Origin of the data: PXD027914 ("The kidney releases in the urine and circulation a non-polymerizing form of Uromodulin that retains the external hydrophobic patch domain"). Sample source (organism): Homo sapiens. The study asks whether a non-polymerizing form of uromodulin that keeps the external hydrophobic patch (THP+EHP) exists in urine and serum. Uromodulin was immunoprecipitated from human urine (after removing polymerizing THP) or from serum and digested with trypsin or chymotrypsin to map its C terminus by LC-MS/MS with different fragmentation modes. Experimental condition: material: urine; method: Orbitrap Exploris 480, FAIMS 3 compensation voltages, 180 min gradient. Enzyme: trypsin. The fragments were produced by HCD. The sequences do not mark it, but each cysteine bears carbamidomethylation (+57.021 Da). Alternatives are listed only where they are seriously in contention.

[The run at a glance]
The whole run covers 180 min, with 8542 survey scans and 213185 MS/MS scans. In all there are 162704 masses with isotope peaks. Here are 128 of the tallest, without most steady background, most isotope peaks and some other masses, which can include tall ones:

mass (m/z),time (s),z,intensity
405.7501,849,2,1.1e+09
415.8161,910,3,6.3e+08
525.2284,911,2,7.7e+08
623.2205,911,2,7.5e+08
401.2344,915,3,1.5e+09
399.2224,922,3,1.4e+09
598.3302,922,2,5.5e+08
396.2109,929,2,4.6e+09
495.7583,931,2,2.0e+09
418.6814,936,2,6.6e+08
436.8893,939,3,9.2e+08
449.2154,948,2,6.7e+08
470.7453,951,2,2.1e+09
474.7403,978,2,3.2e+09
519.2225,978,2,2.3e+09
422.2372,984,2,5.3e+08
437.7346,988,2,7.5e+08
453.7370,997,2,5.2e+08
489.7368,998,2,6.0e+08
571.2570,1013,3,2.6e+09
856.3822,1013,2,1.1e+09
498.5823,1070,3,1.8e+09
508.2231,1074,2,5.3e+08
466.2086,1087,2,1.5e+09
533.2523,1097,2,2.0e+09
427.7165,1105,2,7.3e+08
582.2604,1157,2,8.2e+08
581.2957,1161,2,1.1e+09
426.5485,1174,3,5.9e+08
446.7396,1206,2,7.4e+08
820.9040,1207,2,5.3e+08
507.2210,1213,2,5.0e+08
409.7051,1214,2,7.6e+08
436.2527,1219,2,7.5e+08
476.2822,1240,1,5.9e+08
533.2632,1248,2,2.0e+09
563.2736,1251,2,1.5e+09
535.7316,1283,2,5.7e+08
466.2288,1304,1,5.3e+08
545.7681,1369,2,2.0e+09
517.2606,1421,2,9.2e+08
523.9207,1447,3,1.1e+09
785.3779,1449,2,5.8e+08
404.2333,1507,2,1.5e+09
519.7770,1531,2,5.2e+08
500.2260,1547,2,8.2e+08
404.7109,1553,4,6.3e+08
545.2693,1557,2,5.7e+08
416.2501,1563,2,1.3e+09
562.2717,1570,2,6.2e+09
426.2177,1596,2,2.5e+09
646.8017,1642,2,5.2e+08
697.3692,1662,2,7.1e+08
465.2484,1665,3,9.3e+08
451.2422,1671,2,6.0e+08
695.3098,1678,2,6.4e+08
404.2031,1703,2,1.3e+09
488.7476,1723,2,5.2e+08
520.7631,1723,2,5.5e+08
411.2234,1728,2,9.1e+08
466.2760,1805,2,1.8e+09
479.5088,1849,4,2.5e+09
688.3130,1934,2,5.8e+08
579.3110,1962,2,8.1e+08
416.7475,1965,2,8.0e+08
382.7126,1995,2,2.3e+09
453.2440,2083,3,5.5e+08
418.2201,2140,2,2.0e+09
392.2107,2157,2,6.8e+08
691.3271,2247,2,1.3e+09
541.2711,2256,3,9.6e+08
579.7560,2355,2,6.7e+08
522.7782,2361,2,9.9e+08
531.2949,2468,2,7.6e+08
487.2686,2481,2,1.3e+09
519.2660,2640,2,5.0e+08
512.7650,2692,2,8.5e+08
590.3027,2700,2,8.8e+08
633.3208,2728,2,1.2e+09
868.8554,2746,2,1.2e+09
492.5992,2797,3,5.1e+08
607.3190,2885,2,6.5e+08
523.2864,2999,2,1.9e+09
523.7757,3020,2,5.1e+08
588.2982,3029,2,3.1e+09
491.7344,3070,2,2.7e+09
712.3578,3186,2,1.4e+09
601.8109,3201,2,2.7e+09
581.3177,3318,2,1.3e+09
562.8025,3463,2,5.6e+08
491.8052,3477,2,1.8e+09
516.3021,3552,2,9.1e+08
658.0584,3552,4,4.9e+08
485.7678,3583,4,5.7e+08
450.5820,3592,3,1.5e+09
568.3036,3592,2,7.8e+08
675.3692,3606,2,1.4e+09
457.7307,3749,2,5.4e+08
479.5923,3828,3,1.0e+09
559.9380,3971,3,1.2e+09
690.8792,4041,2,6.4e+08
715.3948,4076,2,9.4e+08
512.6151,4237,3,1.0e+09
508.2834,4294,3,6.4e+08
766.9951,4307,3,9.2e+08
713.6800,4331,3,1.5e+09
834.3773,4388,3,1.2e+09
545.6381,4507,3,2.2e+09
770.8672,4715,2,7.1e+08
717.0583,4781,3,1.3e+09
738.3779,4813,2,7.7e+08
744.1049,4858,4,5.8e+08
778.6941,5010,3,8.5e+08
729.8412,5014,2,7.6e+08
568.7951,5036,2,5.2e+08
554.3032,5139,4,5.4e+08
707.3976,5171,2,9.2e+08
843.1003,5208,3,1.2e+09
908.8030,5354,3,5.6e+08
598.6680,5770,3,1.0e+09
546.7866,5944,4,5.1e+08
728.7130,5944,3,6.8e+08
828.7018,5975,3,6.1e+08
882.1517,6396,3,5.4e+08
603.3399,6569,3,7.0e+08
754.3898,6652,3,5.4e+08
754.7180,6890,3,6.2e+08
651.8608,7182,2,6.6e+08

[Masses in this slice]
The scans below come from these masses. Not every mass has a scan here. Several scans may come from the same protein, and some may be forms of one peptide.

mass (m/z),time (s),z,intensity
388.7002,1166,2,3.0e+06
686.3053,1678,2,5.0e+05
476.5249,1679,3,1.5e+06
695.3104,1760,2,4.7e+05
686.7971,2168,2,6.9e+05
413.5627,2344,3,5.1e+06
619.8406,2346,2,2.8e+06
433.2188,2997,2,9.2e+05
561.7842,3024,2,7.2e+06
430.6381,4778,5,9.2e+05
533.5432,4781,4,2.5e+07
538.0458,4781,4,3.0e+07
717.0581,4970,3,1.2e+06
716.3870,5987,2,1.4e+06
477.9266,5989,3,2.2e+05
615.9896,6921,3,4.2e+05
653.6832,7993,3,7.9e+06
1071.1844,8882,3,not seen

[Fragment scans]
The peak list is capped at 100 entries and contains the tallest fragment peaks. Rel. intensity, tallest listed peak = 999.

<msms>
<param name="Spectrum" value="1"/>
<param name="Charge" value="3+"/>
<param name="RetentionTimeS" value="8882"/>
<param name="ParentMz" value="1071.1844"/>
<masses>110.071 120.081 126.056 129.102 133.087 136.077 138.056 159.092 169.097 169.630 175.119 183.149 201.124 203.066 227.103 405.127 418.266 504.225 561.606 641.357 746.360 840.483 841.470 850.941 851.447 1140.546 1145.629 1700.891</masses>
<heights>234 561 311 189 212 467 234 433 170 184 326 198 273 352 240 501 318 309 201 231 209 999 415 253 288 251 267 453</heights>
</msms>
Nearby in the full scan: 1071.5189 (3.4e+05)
Ion assignments: 418.266 (y4), 840.483 (y8), 1145.629 (y11), 1700.891 (y16), 850.941 (y16^2+), 203.066 (b2), 405.127 (b4), 129.102 (y1-H2O), 201.124 (y2-NH3), 169.097 (PA internal), 227.103 (EP internal), 504.225 (PYGW internal), 110.071 (Imm-H), 120.081 (Imm-F), 136.077 (Imm-Y), 159.092 (Imm-W), 851.447 (y16^2+ iso1)
Shortlist: {"SDSDIFTPYGWLEPWSGQPAHPPLN(+0.98)LSAK": "55%", "another sequence or form": "45%"}
Protein: 3-galactosyl-N-acetylglucosaminide 4-alpha-L-fucosyltransferase FUT3 (FUT3, P21217) (or a close relative), if the peptide is right

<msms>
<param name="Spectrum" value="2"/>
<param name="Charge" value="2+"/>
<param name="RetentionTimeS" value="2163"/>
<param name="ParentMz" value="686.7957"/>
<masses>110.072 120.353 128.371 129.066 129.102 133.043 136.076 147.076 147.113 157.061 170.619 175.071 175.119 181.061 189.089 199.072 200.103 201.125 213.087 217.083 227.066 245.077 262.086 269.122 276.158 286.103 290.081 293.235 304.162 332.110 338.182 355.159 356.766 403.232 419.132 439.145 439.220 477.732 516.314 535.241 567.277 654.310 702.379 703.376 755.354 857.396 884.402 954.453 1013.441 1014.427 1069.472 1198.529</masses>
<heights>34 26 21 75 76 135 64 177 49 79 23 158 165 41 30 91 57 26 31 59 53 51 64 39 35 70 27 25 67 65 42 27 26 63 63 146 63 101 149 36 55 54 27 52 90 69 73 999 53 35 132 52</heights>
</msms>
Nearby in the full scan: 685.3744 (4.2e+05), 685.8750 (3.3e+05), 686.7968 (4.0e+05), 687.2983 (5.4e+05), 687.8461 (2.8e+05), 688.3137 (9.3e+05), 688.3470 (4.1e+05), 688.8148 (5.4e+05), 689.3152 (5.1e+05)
Ion assignments: 175.119 (y1), 304.162 (y2), 403.232 (y3), 516.314 (y4), 857.396 (y7), 954.453 (y8), 477.732 (y8^2+), 1069.472 (y9), 535.241 (y9^2+), 1198.529 (y10), 175.071 (b2), 157.061 (b2-H2O), 286.103 (b3-H2O), 147.076 (a2), 189.089 (SE-CO internal), 199.072 (N(-17.03)E-CO internal), 213.087 (DP internal), 217.083 (SE internal), 227.066 (N(-17.03)E internal), 245.077 (ED internal), 332.110 (SED internal), 439.145 (EDPN(-17.03) internal)
Shortlist: {"SSEDPN(-17.03)EDIVER": "70%", "another sequence or form": "30%"}
Protein: Immunoglobulin J chain (JCHAIN, P01591), if the peptide is right

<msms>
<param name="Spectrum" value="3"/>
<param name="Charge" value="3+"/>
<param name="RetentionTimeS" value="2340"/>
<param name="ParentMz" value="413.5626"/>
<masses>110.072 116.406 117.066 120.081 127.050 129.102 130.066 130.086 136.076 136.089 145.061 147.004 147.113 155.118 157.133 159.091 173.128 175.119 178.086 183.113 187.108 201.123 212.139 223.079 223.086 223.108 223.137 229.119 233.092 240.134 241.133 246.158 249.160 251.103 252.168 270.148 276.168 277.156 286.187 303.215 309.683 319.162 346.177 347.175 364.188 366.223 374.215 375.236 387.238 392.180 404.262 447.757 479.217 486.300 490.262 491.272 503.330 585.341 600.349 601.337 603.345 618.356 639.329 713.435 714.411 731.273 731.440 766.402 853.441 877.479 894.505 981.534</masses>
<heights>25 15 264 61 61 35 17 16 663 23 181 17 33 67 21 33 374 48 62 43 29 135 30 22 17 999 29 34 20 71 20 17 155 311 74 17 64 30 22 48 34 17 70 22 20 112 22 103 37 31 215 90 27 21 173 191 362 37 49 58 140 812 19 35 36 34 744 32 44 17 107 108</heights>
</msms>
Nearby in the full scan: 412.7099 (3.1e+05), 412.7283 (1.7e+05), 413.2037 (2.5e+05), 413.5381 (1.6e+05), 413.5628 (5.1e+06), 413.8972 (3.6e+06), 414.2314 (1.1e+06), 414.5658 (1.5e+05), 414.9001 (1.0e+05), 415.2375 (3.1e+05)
Ion assignments: 147.113 (y1), 303.215 (y2), 404.262 (y3), 503.330 (y4), 252.168 (y4^2+), 618.356 (y5), 309.683 (y5^2+), 731.440 (y6), 366.223 (y6^2+), 894.505 (y7), 447.757 (y7^2+), 981.534 (y8), 491.272 (y8^2+), 145.061 (b2), 129.102 (y1-H2O), 130.086 (y1-NH3), 286.187 (y2-NH3), 387.238 (y3-NH3), 486.300 (y4-NH3), 600.349 (y5-H2O), 713.435 (y6-H2O), 714.411 (y6-NH3), 877.479 (y7-NH3), 127.050 (b2-H2O), 240.134 (b3-H2O), 117.066 (a2), 173.128 (SL-CO internal), 183.113 (SL-H2O internal), 201.123 (SL internal), 223.108 (SY-CO internal), 229.119 (LN(+0.98) internal), 233.092 (SY-H2O internal), 249.160 (YL-CO internal), 251.103 (SY internal), 277.156 (YL internal), 346.177 (LSY-H2O internal), 364.188 (LSY internal), 392.180 (YLN(+0.98) internal), 136.076 (Imm-Y)
Shortlist: {"GSLSYLN(+0.98)VTRK": "99%"}
Protein: Cathepsin D (CTSD, P07339)

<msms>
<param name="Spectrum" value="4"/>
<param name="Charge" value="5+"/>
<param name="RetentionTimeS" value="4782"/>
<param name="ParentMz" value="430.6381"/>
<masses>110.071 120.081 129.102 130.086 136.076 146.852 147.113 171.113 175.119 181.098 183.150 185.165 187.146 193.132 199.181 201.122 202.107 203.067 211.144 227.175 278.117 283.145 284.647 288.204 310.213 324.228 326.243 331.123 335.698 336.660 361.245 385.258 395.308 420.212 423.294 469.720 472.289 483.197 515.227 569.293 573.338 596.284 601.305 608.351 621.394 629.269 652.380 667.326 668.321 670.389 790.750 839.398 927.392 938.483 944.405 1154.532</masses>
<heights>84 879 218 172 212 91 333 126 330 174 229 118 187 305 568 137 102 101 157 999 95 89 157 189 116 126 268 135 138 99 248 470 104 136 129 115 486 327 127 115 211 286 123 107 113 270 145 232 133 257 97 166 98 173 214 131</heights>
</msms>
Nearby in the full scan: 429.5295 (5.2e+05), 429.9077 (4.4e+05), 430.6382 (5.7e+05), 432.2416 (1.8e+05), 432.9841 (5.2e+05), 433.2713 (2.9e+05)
Ion assignments: 175.119 (y1), 288.204 (y2), 385.258 (y3), 193.132 (y3^2+), 472.289 (y4), 573.338 (y5), 670.389 (y6), 335.698 (y6^2+), 227.175 (b2), 326.243 (b3), 423.294 (b4), 652.380 (y6-H2O), 199.181 (a2), 310.213 (IVP internal)
Shortlist: {"IIVPLNNREN(+0.98)ISDPTSPLR": "40%", "IIVPLNN(+0.98)RENISDPTSPLR": "30%", "IIVPLN(+0.98)NRENISDPTSPLR": "20%"}
Protein: Immunoglobulin J chain (JCHAIN, P01591)

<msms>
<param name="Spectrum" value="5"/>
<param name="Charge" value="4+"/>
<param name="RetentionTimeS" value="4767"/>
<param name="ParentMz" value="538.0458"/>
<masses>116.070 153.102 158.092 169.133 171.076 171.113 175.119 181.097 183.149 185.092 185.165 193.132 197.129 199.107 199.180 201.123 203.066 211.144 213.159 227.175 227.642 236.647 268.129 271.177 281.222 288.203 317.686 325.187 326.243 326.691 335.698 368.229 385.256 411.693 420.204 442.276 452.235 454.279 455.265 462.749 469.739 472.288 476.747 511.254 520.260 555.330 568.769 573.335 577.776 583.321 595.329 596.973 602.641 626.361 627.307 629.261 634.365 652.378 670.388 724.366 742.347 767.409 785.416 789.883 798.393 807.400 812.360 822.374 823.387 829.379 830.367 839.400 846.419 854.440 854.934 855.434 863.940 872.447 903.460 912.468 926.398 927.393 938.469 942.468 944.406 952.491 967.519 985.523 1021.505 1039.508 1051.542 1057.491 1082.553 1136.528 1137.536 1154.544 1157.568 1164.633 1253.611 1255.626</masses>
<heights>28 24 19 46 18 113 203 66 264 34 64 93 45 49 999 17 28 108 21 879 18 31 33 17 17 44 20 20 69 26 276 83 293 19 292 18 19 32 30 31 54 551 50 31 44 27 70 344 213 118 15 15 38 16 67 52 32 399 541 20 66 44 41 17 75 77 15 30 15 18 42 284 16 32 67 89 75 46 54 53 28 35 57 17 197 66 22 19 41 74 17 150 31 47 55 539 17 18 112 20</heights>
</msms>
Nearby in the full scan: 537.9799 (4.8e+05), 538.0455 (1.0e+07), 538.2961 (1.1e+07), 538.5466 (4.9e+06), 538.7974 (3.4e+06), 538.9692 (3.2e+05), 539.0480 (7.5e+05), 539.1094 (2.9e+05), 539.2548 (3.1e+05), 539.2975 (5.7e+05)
Ion assignments: 175.119 (y1), 288.203 (y2), 385.256 (y3), 193.132 (y3^2+), 472.288 (y4), 236.647 (y4^2+), 573.335 (y5), 670.388 (y6), 335.698 (y6^2+), 785.416 (y7), 872.447 (y8), 985.523 (y9), 807.400 (y14^2+), 863.940 (y15^2+), 912.468 (y16^2+), 227.175 (b2), 326.243 (b3), 1164.633 (b10), 158.092 (y1-NH3), 271.177 (y2-NH3), 368.229 (y3-NH3), 454.279 (y4-H2O), 455.265 (y4-NH3), 227.642 (y4-H2O^2+), 555.330 (y5-H2O), 652.378 (y6-H2O), 326.691 (y6-H2O^2+), 767.409 (y7-H2O), 854.440 (y8-H2O), 967.519 (y9-H2O), 1082.553 (y10-NH3), 798.393 (y14-H2O^2+), 854.934 (y15-H2O^2+), 903.460 (y16-H2O^2+), 199.180 (a2), 169.133 (VP-CO internal), 171.113 (PT-CO internal), 181.097 (PT-H2O internal), 183.149 (PL-CO internal), 185.092 (SP internal), 185.165 (IV-CO internal), 197.129 (VP internal), 199.107 (PT internal), 201.123 (IS internal), 203.066 (SD internal), 211.144 (PL internal), 213.159 (IV internal), 325.187 (PLN internal), 855.434 (y15-H2O^2+ iso1)
Shortlist: {"IIVPLNN(+0.98)RENISDPTSPLR": "35%", "IIVPLNNREN(+0.98)ISDPTSPLR": "30%", "IIVPLN(+0.98)NRENISDPTSPLR": "30%"}
Protein: Immunoglobulin J chain (JCHAIN, P01591)

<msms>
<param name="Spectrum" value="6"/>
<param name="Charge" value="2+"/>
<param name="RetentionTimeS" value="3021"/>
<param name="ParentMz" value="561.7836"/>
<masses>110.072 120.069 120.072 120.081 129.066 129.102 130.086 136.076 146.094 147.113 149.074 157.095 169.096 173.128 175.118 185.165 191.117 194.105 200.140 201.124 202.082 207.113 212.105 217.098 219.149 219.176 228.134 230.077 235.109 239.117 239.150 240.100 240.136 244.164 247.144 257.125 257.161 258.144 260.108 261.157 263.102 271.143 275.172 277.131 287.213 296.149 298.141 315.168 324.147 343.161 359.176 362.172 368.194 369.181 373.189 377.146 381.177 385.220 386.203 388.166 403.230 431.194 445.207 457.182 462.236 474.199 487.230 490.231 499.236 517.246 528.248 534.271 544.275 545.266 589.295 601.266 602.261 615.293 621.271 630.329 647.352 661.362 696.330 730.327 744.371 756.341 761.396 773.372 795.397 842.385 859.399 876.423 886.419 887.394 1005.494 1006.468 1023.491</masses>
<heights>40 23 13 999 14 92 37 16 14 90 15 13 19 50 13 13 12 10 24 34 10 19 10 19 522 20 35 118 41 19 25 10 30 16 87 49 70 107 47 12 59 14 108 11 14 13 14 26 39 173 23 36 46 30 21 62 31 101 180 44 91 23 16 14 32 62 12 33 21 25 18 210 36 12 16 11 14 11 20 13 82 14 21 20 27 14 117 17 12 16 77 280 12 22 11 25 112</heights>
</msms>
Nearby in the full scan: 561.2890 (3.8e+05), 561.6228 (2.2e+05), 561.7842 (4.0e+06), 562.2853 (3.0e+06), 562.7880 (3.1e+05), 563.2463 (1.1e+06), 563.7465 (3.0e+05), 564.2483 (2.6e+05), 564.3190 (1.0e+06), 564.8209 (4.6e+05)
Ion assignments: 147.113 (y1), 275.172 (y2), 403.230 (y3), 534.271 (y4), 647.352 (y5), 761.396 (y6), 876.423 (y7), 1023.491 (y8), 247.144 (b2), 362.172 (b3), 589.295 (b5), 129.102 (y1-H2O), 130.086 (y1-NH3), 257.161 (y2-H2O), 258.144 (y2-NH3), 385.220 (y3-H2O), 386.203 (y3-NH3), 517.246 (y4-NH3), 630.329 (y5-NH3), 744.371 (y6-NH3), 859.399 (y7-NH3), 1005.494 (y8-H2O), 1006.468 (y8-NH3), 219.149 (a2), 200.140 (NL-CO internal), 202.082 (DN-CO internal), 228.134 (NL internal), 230.077 (DN internal), 235.109 (FD-CO internal), 257.125 (QQ internal), 260.108 (MQ internal), 263.102 (FD internal), 343.161 (DNL internal), 359.176 (NLM internal), 373.189 (LMQ internal), 377.146 (FDN internal), 388.166 (MQQ internal), 474.199 (DNLM internal), 487.230 (NLMQ internal), 490.231 (FDNL internal), 120.081 (Imm-F)
Shortlist: {"VFDNLMQQK": "99%"}
Protein: Cathepsin D (CTSD, P07339)

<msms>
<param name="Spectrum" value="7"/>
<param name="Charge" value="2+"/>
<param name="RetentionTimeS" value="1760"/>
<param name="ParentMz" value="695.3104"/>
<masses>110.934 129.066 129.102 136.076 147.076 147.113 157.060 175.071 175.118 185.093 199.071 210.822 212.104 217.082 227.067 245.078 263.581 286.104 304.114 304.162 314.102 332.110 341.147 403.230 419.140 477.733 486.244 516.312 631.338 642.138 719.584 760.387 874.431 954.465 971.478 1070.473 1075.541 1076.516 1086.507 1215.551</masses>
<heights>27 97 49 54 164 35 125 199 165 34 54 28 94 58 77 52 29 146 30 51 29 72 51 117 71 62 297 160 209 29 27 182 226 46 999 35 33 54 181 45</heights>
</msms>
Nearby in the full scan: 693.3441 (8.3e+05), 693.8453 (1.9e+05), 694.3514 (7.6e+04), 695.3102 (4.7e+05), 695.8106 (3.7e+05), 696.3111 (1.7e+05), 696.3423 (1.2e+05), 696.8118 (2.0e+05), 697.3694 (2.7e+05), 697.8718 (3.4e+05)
Ion assignments: 175.118 (y1), 304.162 (y2), 403.230 (y3), 516.312 (y4), 631.338 (y5), 760.387 (y6), 874.431 (y7), 971.478 (y8), 486.244 (y8^2+), 1086.507 (y9), 1215.551 (y10), 175.071 (b2), 304.114 (b3), 419.140 (b4), 954.465 (y8-NH3), 477.733 (y8-NH3^2+), 157.060 (b2-H2O), 286.104 (b3-H2O), 147.076 (a2), 199.071 (SE-H2O internal), 212.104 (PN internal), 217.082 (SE internal), 227.067 (ED-H2O internal), 245.078 (ED internal), 332.110 (SED internal), 341.147 (PNE internal)
Shortlist: {"SSEDPNEDIVER": "99%"}
Protein: Immunoglobulin J chain (JCHAIN, P01591)

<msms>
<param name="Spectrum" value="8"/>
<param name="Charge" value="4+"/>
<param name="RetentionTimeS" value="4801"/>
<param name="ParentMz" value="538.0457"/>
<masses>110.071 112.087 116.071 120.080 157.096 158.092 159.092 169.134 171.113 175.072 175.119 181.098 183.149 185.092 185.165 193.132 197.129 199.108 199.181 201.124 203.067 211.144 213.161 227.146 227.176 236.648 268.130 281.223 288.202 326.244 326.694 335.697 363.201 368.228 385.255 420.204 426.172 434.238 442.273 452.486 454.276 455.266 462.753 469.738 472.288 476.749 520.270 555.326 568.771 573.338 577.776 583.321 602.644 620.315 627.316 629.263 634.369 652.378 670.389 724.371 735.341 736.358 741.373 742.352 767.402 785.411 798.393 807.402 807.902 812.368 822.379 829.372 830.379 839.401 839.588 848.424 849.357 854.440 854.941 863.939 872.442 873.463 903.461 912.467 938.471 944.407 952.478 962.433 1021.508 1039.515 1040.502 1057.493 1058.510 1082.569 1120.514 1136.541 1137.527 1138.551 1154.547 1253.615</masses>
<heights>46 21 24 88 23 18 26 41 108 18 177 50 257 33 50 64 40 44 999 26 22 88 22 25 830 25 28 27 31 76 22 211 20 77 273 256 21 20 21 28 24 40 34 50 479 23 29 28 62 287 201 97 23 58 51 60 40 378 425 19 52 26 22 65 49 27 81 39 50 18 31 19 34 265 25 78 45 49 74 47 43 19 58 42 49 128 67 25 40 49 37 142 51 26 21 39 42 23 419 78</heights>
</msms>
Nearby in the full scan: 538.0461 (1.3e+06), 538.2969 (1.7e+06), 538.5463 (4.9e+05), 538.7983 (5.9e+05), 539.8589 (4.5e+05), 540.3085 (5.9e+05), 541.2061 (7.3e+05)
Ion assignments: 175.119 (y1), 288.202 (y2), 385.255 (y3), 193.132 (y3^2+), 472.288 (y4), 236.648 (y4^2+), 573.338 (y5), 670.389 (y6), 335.697 (y6^2+), 785.411 (y7), 872.442 (y8), 807.402 (y14^2+), 863.939 (y15^2+), 912.467 (y16^2+), 227.176 (b2), 326.244 (b3), 158.092 (y1-NH3), 368.228 (y3-NH3), 454.276 (y4-H2O), 455.266 (y4-NH3), 555.326 (y5-H2O), 652.378 (y6-H2O), 326.694 (y6-H2O^2+), 767.402 (y7-H2O), 854.440 (y8-H2O), 741.373 (y13-H2O^2+), 798.393 (y14-H2O^2+), 854.941 (y15-H2O^2+), 903.461 (y16-H2O^2+), 199.181 (a2), 157.096 (SP-CO internal), 169.134 (VP-CO internal), 171.113 (PT-CO internal), 175.072 (SD-CO internal), 181.098 (PT-H2O internal), 183.149 (PL-CO internal), 185.092 (SP internal), 185.165 (IV-CO internal), 197.129 (VP internal), 199.108 (PT internal), 201.124 (IS internal), 203.067 (SD internal), 211.144 (PL internal), 213.161 (IV internal), 724.371 (PLNNRE internal), 112.087 (Imm-R-NH3), 807.902 (y14^2+ iso1)
Shortlist: {"IIVPLNNREN(+0.98)ISDPTSPLR": "40%", "IIVPLNN(+0.98)RENISDPTSPLR": "30%", "IIVPLN(+0.98)NRENISDPTSPLR": "25%"}
Protein: Immunoglobulin J chain (JCHAIN, P01591)

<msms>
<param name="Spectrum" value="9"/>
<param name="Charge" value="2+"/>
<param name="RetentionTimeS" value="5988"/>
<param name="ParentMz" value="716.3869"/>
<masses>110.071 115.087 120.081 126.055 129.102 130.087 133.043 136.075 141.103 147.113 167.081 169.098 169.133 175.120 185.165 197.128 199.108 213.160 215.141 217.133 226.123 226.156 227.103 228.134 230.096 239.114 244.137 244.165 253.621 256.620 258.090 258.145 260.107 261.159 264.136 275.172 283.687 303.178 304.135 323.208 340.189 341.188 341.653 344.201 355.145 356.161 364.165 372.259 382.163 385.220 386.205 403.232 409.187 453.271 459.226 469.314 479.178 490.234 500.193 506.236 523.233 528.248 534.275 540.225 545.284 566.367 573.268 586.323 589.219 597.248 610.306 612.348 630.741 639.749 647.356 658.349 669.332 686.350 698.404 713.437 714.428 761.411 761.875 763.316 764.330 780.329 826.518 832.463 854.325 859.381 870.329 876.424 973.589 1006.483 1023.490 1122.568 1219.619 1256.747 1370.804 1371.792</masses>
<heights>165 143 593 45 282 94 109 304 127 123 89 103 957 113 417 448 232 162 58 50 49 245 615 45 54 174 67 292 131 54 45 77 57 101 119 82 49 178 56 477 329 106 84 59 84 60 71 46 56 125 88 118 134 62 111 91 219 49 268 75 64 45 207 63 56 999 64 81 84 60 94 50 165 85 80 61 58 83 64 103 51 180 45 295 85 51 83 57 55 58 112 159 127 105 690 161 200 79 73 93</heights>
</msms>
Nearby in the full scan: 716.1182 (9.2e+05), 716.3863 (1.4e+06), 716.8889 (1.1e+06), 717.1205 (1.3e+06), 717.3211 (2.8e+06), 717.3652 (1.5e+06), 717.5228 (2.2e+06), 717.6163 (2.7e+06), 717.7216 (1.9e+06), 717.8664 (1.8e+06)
Relative to scan 6, the neutral mass is about 309.21 Da heavier. Shared peaks include scan 6's y1, y2, y3, y4, y5, y6, y7 and y8.
Ion assignments: 147.113 (y1), 275.172 (y2), 403.232 (y3), 534.275 (y4), 647.356 (y5), 761.411 (y6), 876.424 (y7), 1023.490 (y8), 1122.568 (y9), 1219.619 (y10), 610.306 (y10^2+), 213.160 (b2), 129.102 (y1-H2O), 130.087 (y1-NH3), 258.145 (y2-NH3), 385.220 (y3-H2O), 386.205 (y3-NH3), 1006.483 (y8-NH3), 658.349 (y11-NH3^2+), 185.165 (a2), 459.226 (PVFD internal), 490.234 (FDNL internal), 573.268 (PVFDN internal), 686.350 (PVFDNL internal), 120.081 (Imm-F)
Shortlist: {"VLPVFDNLMQQK": "99%"}
Protein: Cathepsin D (CTSD, P07339)

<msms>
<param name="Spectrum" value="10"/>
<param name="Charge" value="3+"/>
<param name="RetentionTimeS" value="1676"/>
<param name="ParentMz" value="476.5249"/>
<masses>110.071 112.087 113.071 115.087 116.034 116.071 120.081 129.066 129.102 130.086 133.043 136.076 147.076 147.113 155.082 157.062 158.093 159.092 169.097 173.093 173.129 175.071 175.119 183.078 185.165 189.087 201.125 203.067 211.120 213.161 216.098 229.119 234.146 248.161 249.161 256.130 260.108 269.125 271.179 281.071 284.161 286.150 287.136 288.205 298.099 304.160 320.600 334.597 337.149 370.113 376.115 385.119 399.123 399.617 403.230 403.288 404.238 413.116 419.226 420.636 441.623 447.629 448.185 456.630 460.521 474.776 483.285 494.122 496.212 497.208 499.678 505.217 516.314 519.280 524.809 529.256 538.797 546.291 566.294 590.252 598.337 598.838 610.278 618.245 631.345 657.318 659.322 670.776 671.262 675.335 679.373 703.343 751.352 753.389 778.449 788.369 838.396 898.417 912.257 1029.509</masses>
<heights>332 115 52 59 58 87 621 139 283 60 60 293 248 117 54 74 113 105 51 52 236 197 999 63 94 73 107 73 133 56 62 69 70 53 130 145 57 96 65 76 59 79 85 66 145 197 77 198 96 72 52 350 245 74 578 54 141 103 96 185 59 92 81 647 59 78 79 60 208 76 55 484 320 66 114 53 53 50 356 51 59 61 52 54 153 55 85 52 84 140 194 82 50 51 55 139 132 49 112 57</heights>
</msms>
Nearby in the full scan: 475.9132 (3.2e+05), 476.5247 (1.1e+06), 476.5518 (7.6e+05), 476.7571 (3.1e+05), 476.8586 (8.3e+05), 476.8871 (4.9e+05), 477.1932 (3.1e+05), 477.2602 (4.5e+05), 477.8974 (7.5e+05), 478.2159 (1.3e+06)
Compared with scan 7, the neutral mass is about 37.95 Da heavier. Recurring here: scan 7's b2, y1, y2, y3, y4 and y5.
Ion assignments: 175.119 (y1), 304.160 (y2), 403.230 (y3), 516.314 (y4), 631.345 (y5), 670.776 (y11^2+), 175.071 (b2), 912.257 (b8), 158.093 (y1-NH3), 286.150 (y2-H2O), 287.136 (y2-NH3), 618.245 (y10-H2O^2+), 157.062 (b2-H2O), 147.076 (a2), 494.122 (E(+37.95)DPN internal), 112.087 (Imm-R-NH3)
Shortlist: {"SSEDPNEDIVER, carrying a calcium ion in place of two protons (+37.947 Da) at an undetermined site": "90%"}
Protein: Immunoglobulin J chain (JCHAIN, P01591)

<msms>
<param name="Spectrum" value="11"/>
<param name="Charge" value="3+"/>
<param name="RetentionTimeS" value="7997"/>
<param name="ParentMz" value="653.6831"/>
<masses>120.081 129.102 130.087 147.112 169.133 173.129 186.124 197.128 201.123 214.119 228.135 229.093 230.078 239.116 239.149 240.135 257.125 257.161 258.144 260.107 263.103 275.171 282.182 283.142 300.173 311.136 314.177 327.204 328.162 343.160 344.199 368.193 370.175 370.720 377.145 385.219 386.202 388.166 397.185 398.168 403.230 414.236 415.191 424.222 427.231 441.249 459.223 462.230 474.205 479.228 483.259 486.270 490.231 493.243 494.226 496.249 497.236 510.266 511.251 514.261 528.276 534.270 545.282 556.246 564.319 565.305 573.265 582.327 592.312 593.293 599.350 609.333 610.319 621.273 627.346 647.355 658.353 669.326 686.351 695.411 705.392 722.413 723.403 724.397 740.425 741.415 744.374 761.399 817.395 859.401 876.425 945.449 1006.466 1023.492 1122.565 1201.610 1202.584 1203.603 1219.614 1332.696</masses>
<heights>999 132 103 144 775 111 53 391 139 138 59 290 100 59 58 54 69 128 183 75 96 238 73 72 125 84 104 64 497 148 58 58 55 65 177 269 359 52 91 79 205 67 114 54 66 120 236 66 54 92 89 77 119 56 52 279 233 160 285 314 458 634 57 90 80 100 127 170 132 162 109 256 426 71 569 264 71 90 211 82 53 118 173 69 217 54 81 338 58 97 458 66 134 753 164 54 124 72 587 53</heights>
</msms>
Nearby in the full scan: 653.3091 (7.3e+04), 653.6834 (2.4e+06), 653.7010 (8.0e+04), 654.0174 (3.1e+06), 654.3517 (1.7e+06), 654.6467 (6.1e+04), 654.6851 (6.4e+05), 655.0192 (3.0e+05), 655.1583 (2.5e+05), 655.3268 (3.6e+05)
Compared with scan 9, this peptide measures about 527.27 Da heavier. Recurring here: scan 9's y3, y4, y5, y6, y7, y8, y9 and y10. Moved by the same mass: that scan's b2 to 740.425 (b7 here).
Ion assignments: 147.112 (y1), 275.171 (y2), 403.230 (y3), 534.270 (y4), 647.355 (y5), 761.399 (y6), 876.425 (y7), 1023.492 (y8), 1122.565 (y9), 1219.614 (y10), 1332.696 (y11), 201.123 (b2), 414.236 (b4), 528.276 (b5), 627.346 (b6), 740.425 (b7), 129.102 (y1-H2O), 130.087 (y1-NH3), 257.161 (y2-H2O), 258.144 (y2-NH3), 385.219 (y3-H2O), 386.202 (y3-NH3), 744.374 (y6-NH3), 859.401 (y7-NH3), 1006.466 (y8-NH3), 1201.610 (y10-H2O), 1202.584 (y10-NH3), 282.182 (b3-H2O), 510.266 (b5-H2O), 511.251 (b5-NH3), 609.333 (b6-H2O), 722.413 (b7-H2O), 723.403 (b7-NH3), 173.129 (a2), 599.350 (a6), 169.133 (PV-CO internal), 186.124 (VN-CO internal), 197.128 (PV internal), 214.119 (VN internal), 228.135 (NL internal), 229.093 (NN internal), 230.078 (DN internal), 257.125 (QQ internal), 260.107 (MQ internal), 263.103 (FD internal), 327.204 (NVL internal), 328.162 (VNN internal), 343.160 (DNL internal), 344.199 (PVF internal), 377.145 (FDN internal), 388.166 (MQQ internal), 415.191 (SVNN internal), 427.231 (VNNV internal), 441.249 (NNVL internal), 459.223 (PVFD internal), 474.205 (DNLM internal), 490.231 (FDNL internal), 573.265 (PVFDN internal), 686.351 (PVFDNL internal), 120.081 (Imm-F)
Shortlist: {"ISVNNVLPVFDNLMQQK": "99%"}
Protein: Cathepsin D (CTSD, P07339)

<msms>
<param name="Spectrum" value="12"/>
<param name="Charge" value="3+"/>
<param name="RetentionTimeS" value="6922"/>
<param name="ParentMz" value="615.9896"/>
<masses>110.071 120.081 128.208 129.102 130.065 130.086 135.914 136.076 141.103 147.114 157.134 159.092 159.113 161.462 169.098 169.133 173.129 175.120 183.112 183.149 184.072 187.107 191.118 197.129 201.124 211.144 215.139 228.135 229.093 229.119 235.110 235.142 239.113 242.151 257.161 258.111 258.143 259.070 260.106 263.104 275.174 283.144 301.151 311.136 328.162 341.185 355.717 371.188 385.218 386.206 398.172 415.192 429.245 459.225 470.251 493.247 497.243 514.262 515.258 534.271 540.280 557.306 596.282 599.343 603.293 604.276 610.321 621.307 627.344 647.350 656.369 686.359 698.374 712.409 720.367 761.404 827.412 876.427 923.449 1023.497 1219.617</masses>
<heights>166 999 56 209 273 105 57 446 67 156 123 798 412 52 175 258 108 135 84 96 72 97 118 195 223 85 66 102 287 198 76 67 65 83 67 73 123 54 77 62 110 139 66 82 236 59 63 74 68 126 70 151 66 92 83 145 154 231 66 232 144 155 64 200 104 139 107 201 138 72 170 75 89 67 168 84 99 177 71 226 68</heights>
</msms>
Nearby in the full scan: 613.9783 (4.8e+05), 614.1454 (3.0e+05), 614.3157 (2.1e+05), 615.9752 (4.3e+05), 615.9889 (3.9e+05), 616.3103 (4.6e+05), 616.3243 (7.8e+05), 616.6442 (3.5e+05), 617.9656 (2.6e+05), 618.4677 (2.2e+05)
Relative to scan 11, this peptide measures about 113.08 Da lighter. Shared peaks include that scan's y1, y2, y4, y5, y6, y7, y8 and y10. Moved by the same mass: scan 11's b4 to 301.151 (b3 here), b5 to 415.192 (b4 here), b6 to 514.262 (b5 here), b7 to 627.344 (b6 here).
Ion assignments: 147.114 (y1), 275.174 (y2), 534.271 (y4), 647.350 (y5), 761.404 (y6), 876.427 (y7), 1023.497 (y8), 1219.617 (y10), 610.321 (y10^2+), 187.107 (b2), 301.151 (b3), 415.192 (b4), 514.262 (b5), 627.344 (b6), 129.102 (y1-H2O), 130.086 (y1-NH3), 257.161 (y2-H2O), 258.143 (y2-NH3), 385.218 (y3-H2O), 386.206 (y3-NH3), 169.098 (b2-H2O), 283.144 (b3-H2O), 398.172 (b4-NH3), 497.243 (b5-NH3), 159.113 (a2), 328.162 (VNN internal), 459.225 (PVFD internal), 120.081 (Imm-F)
Shortlist: {"SVNNVLPVFDNLMQQK": "99%"}
Protein: Cathepsin D (CTSD, P07339)

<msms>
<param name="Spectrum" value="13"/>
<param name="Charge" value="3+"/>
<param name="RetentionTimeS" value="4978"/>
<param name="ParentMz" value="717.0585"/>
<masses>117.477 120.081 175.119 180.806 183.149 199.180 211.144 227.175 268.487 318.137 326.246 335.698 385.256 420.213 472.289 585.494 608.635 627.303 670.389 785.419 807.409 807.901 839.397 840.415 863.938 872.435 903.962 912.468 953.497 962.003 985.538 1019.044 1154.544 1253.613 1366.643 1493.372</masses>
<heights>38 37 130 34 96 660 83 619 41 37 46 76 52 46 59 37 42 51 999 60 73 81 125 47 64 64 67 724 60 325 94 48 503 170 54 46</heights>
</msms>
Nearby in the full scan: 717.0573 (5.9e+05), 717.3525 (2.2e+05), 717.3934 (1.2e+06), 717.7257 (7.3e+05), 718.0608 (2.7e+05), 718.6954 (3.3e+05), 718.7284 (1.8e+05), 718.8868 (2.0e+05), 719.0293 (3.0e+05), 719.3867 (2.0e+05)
Ion assignments: 175.119 (y1), 385.256 (y3), 472.289 (y4), 670.389 (y6), 335.698 (y6^2+), 785.419 (y7), 985.538 (y9), 807.409 (y14^2+), 863.938 (y15^2+), 912.468 (y16^2+), 962.003 (y17^2+), 227.175 (b2), 326.246 (b3), 903.962 (y16-NH3^2+), 953.497 (y17-NH3^2+), 199.180 (a2), 183.149 (PL-CO internal), 211.144 (PL internal)
Shortlist: {"IIVPLNNREN(+0.98)ISDPTSPLR": "45%", "IIVPLNN(+0.98)RENISDPTSPLR": "35%", "IIVPLN(+0.98)NRENISDPTSPLR": "15%"}
Protein: Immunoglobulin J chain (JCHAIN, P01591)

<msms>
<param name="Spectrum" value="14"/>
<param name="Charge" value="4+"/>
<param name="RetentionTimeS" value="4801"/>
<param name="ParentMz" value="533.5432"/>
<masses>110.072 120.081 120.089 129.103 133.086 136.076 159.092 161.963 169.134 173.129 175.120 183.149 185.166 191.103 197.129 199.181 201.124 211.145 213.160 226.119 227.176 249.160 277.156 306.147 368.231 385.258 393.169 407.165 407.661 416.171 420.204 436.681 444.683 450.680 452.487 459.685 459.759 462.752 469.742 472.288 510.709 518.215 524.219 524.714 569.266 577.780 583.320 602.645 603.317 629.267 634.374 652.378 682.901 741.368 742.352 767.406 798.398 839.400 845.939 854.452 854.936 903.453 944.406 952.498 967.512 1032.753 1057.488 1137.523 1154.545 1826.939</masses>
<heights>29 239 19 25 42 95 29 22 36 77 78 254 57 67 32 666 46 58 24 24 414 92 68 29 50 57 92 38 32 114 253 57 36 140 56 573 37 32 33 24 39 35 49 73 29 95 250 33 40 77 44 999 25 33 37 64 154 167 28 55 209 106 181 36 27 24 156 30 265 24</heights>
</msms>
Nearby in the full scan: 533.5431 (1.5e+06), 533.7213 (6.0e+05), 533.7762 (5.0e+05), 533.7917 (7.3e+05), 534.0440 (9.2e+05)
Ion assignments: 175.120 (y1), 385.258 (y3), 472.288 (y4), 741.368 (y13^2+), 798.398 (y14^2+), 854.936 (y15^2+), 903.453 (y16^2+), 602.645 (y16^3+), 227.176 (b2), 368.231 (y3-NH3), 652.378 (y6-H2O), 767.406 (y7-H2O), 967.512 (y9-H2O), 845.939 (y15-H2O^2+), 1826.939 (b17-NH3), 199.181 (a2), 169.134 (VP-CO internal), 173.129 (IS-CO internal), 183.149 (PL-CO internal), 185.166 (IV-CO internal), 197.129 (VP internal), 201.124 (IS internal), 211.145 (PL internal), 213.160 (IV internal)
Shortlist: {"IIVPLNN(-17.03)RENISDPTSPLR": "15%", "IIVPLNNREN(-17.03)ISDPTSPLR": "15%", "another sequence or form": "70%"}
Protein: Immunoglobulin J chain (JCHAIN, P01591), if the peptide is right

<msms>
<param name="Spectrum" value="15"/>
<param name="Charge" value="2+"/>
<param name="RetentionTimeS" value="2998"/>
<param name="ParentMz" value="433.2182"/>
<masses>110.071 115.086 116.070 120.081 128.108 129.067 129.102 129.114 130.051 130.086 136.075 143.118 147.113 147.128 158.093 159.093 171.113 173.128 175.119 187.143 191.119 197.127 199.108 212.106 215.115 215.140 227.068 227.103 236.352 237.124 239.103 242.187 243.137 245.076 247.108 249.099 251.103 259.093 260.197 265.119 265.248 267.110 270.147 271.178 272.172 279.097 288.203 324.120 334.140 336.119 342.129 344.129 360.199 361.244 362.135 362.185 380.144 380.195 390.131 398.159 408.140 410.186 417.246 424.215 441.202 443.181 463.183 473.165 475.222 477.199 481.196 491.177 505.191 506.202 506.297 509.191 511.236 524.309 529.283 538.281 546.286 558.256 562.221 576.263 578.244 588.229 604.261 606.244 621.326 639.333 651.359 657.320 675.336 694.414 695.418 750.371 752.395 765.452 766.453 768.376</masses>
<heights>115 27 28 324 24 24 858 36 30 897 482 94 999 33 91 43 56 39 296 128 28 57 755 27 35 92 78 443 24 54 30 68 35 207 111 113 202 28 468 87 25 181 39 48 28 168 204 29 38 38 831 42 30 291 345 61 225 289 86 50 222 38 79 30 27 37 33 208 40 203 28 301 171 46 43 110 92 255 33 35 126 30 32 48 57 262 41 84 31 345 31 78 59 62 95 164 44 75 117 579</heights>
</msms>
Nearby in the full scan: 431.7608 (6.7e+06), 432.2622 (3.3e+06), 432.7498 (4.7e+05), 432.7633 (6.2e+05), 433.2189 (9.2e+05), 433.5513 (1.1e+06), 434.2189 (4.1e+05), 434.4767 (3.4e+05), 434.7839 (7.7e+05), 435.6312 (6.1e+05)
Ion assignments: 147.113 (y1), 260.197 (y2), 361.244 (y3), 524.309 (y4), 639.333 (y5), 768.376 (y6), 227.103 (b2), 342.129 (b3), 505.191 (b4), 606.244 (b5), 129.102 (y1-H2O), 130.086 (y1-NH3), 242.187 (y2-H2O), 506.297 (y4-H2O), 621.326 (y5-H2O), 750.371 (y6-H2O), 324.120 (b3-H2O), 588.229 (b5-H2O), 199.108 (a2), 477.199 (a4), 578.244 (a5), 424.215 (p-H2O^2+), 187.143 (TL-CO internal), 197.127 (TL-H2O internal), 215.140 (TL internal), 227.068 (ED-H2O internal), 237.124 (YT-CO internal), 245.076 (ED internal), 247.108 (YT-H2O internal), 251.103 (DY-CO internal), 265.119 (YT internal), 279.097 (DY internal), 362.135 (DYT-H2O internal), 380.144 (DYT internal), 390.131 (EDY-H2O internal), 408.140 (EDY internal), 509.191 (EDYT internal), 136.075 (Imm-Y)
Shortlist: {"PEDYTLK": "99%"}
Protein: Cathepsin D (CTSD, P07339)

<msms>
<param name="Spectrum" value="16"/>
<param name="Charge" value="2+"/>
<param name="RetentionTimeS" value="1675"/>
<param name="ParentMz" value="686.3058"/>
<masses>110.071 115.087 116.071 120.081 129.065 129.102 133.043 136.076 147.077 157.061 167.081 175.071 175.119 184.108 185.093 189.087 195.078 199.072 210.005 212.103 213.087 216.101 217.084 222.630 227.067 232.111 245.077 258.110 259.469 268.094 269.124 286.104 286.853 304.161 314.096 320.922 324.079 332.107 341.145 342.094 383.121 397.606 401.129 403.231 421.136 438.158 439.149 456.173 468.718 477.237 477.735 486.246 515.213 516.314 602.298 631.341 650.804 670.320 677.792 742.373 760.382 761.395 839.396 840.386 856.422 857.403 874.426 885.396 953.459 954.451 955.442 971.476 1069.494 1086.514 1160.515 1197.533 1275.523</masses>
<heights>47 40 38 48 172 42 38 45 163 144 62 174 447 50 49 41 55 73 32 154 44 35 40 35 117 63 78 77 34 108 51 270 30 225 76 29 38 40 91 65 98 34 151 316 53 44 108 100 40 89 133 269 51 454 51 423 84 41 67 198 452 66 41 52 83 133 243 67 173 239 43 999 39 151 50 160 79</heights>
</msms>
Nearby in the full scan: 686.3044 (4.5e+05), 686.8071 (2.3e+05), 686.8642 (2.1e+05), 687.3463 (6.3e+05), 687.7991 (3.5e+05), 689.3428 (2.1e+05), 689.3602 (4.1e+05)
Compared with scan 7, this peptide measures about 18.01 Da lighter. The peaks in common include scan 7's y3, y4, y5, y6, y7, y8, y8^2+ and y9. Moved by the same mass: that scan's b3 to 286.104, b4 to 401.129, y10 to 1197.533.
Ion assignments: 175.119 (y1), 304.161 (y2), 403.231 (y3), 516.314 (y4), 631.341 (y5), 760.382 (y6), 874.426 (y7), 971.476 (y8), 486.246 (y8^2+), 1086.514 (y9), 1197.533 (y10), 175.071 (b2), 286.104 (b3), 401.129 (b4), 742.373 (y6-H2O), 856.422 (y7-H2O), 857.403 (y7-NH3), 953.459 (y8-H2O), 954.451 (y8-NH3), 477.237 (y8-H2O^2+), 477.735 (y8-NH3^2+), 157.061 (b2-H2O), 268.094 (b3-H2O), 383.121 (b4-H2O), 147.077 (a2), 258.110 (a3), 677.792 (p-NH3^2+), 184.108 (PN-CO internal), 185.093 (DP-CO internal), 199.072 (SE(-18.01) internal), 212.103 (PN internal), 213.087 (DP internal), 217.084 (ED-CO internal), 227.067 (E(-18.01)D internal), 245.077 (ED internal), 314.096 (SE(-18.01)D internal), 341.145 (PNE internal), 438.158 (E(-18.01)DPN internal), 456.173 (DPNE internal)
Shortlist: {"SSE(-18.01)DPNEDIVER": "85%", "another sequence or form": "15%"}
Protein: Immunoglobulin J chain (JCHAIN, P01591)

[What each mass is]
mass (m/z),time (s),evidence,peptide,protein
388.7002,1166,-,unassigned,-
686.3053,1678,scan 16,SSE(-18.01)DPNEDIVER,JCHAIN
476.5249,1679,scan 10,SSEDPNEDIVER with a calcium ion in place of two protons (+37.947 Da) (unlocalised),JCHAIN
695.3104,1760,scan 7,SSEDPNEDIVER,JCHAIN
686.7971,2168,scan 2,SSEDPN(-17.03)EDIVER (uncertain),"JCHAIN, if the peptide is right"
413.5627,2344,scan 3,GSLSYLN(+0.98)VTRK,CTSD
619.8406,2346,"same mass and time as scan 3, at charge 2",GSLSYLN(+0.98)VTRK,CTSD
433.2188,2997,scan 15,PEDYTLK,CTSD
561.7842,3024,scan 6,VFDNLMQQK,CTSD
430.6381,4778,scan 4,IIVPLNNREN(+0.98)ISDPTSPLR (uncertain),JCHAIN
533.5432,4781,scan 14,IIVPLNN(-17.03)RENISDPTSPLR (only a guess),"JCHAIN, if the peptide is right"
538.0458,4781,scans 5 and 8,IIVPLNNREN(+0.98)ISDPTSPLR (site uncertain),JCHAIN
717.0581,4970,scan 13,IIVPLNNREN(+0.98)ISDPTSPLR (site uncertain),JCHAIN
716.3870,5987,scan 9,VLPVFDNLMQQK,CTSD
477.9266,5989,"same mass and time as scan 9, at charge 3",VLPVFDNLMQQK,CTSD
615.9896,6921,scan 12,SVNNVLPVFDNLMQQK,CTSD
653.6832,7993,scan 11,ISVNNVLPVFDNLMQQK,CTSD
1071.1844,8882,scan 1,SDSDIFTPYGWLEPWSGQPAHPPLN(+0.98)LSAK (uncertain),"FUT3 (or a close relative), if the peptide is right"

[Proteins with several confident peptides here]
- Scans 3, 6, 9, 11, 12 and 15: 6 peptides of Cathepsin D (CTSD, P07339). These scans cover residues 206-222, 257-267 and 351-357 of its 412 residues.
- Scans 4, 5, 7, 8, 10, 13 and 16: 2 peptides of Immunoglobulin J chain (JCHAIN, P01591). These scans cover residues 47-58 and 62-80 of its 159 residues. Scans 2 and 14 may belong here too.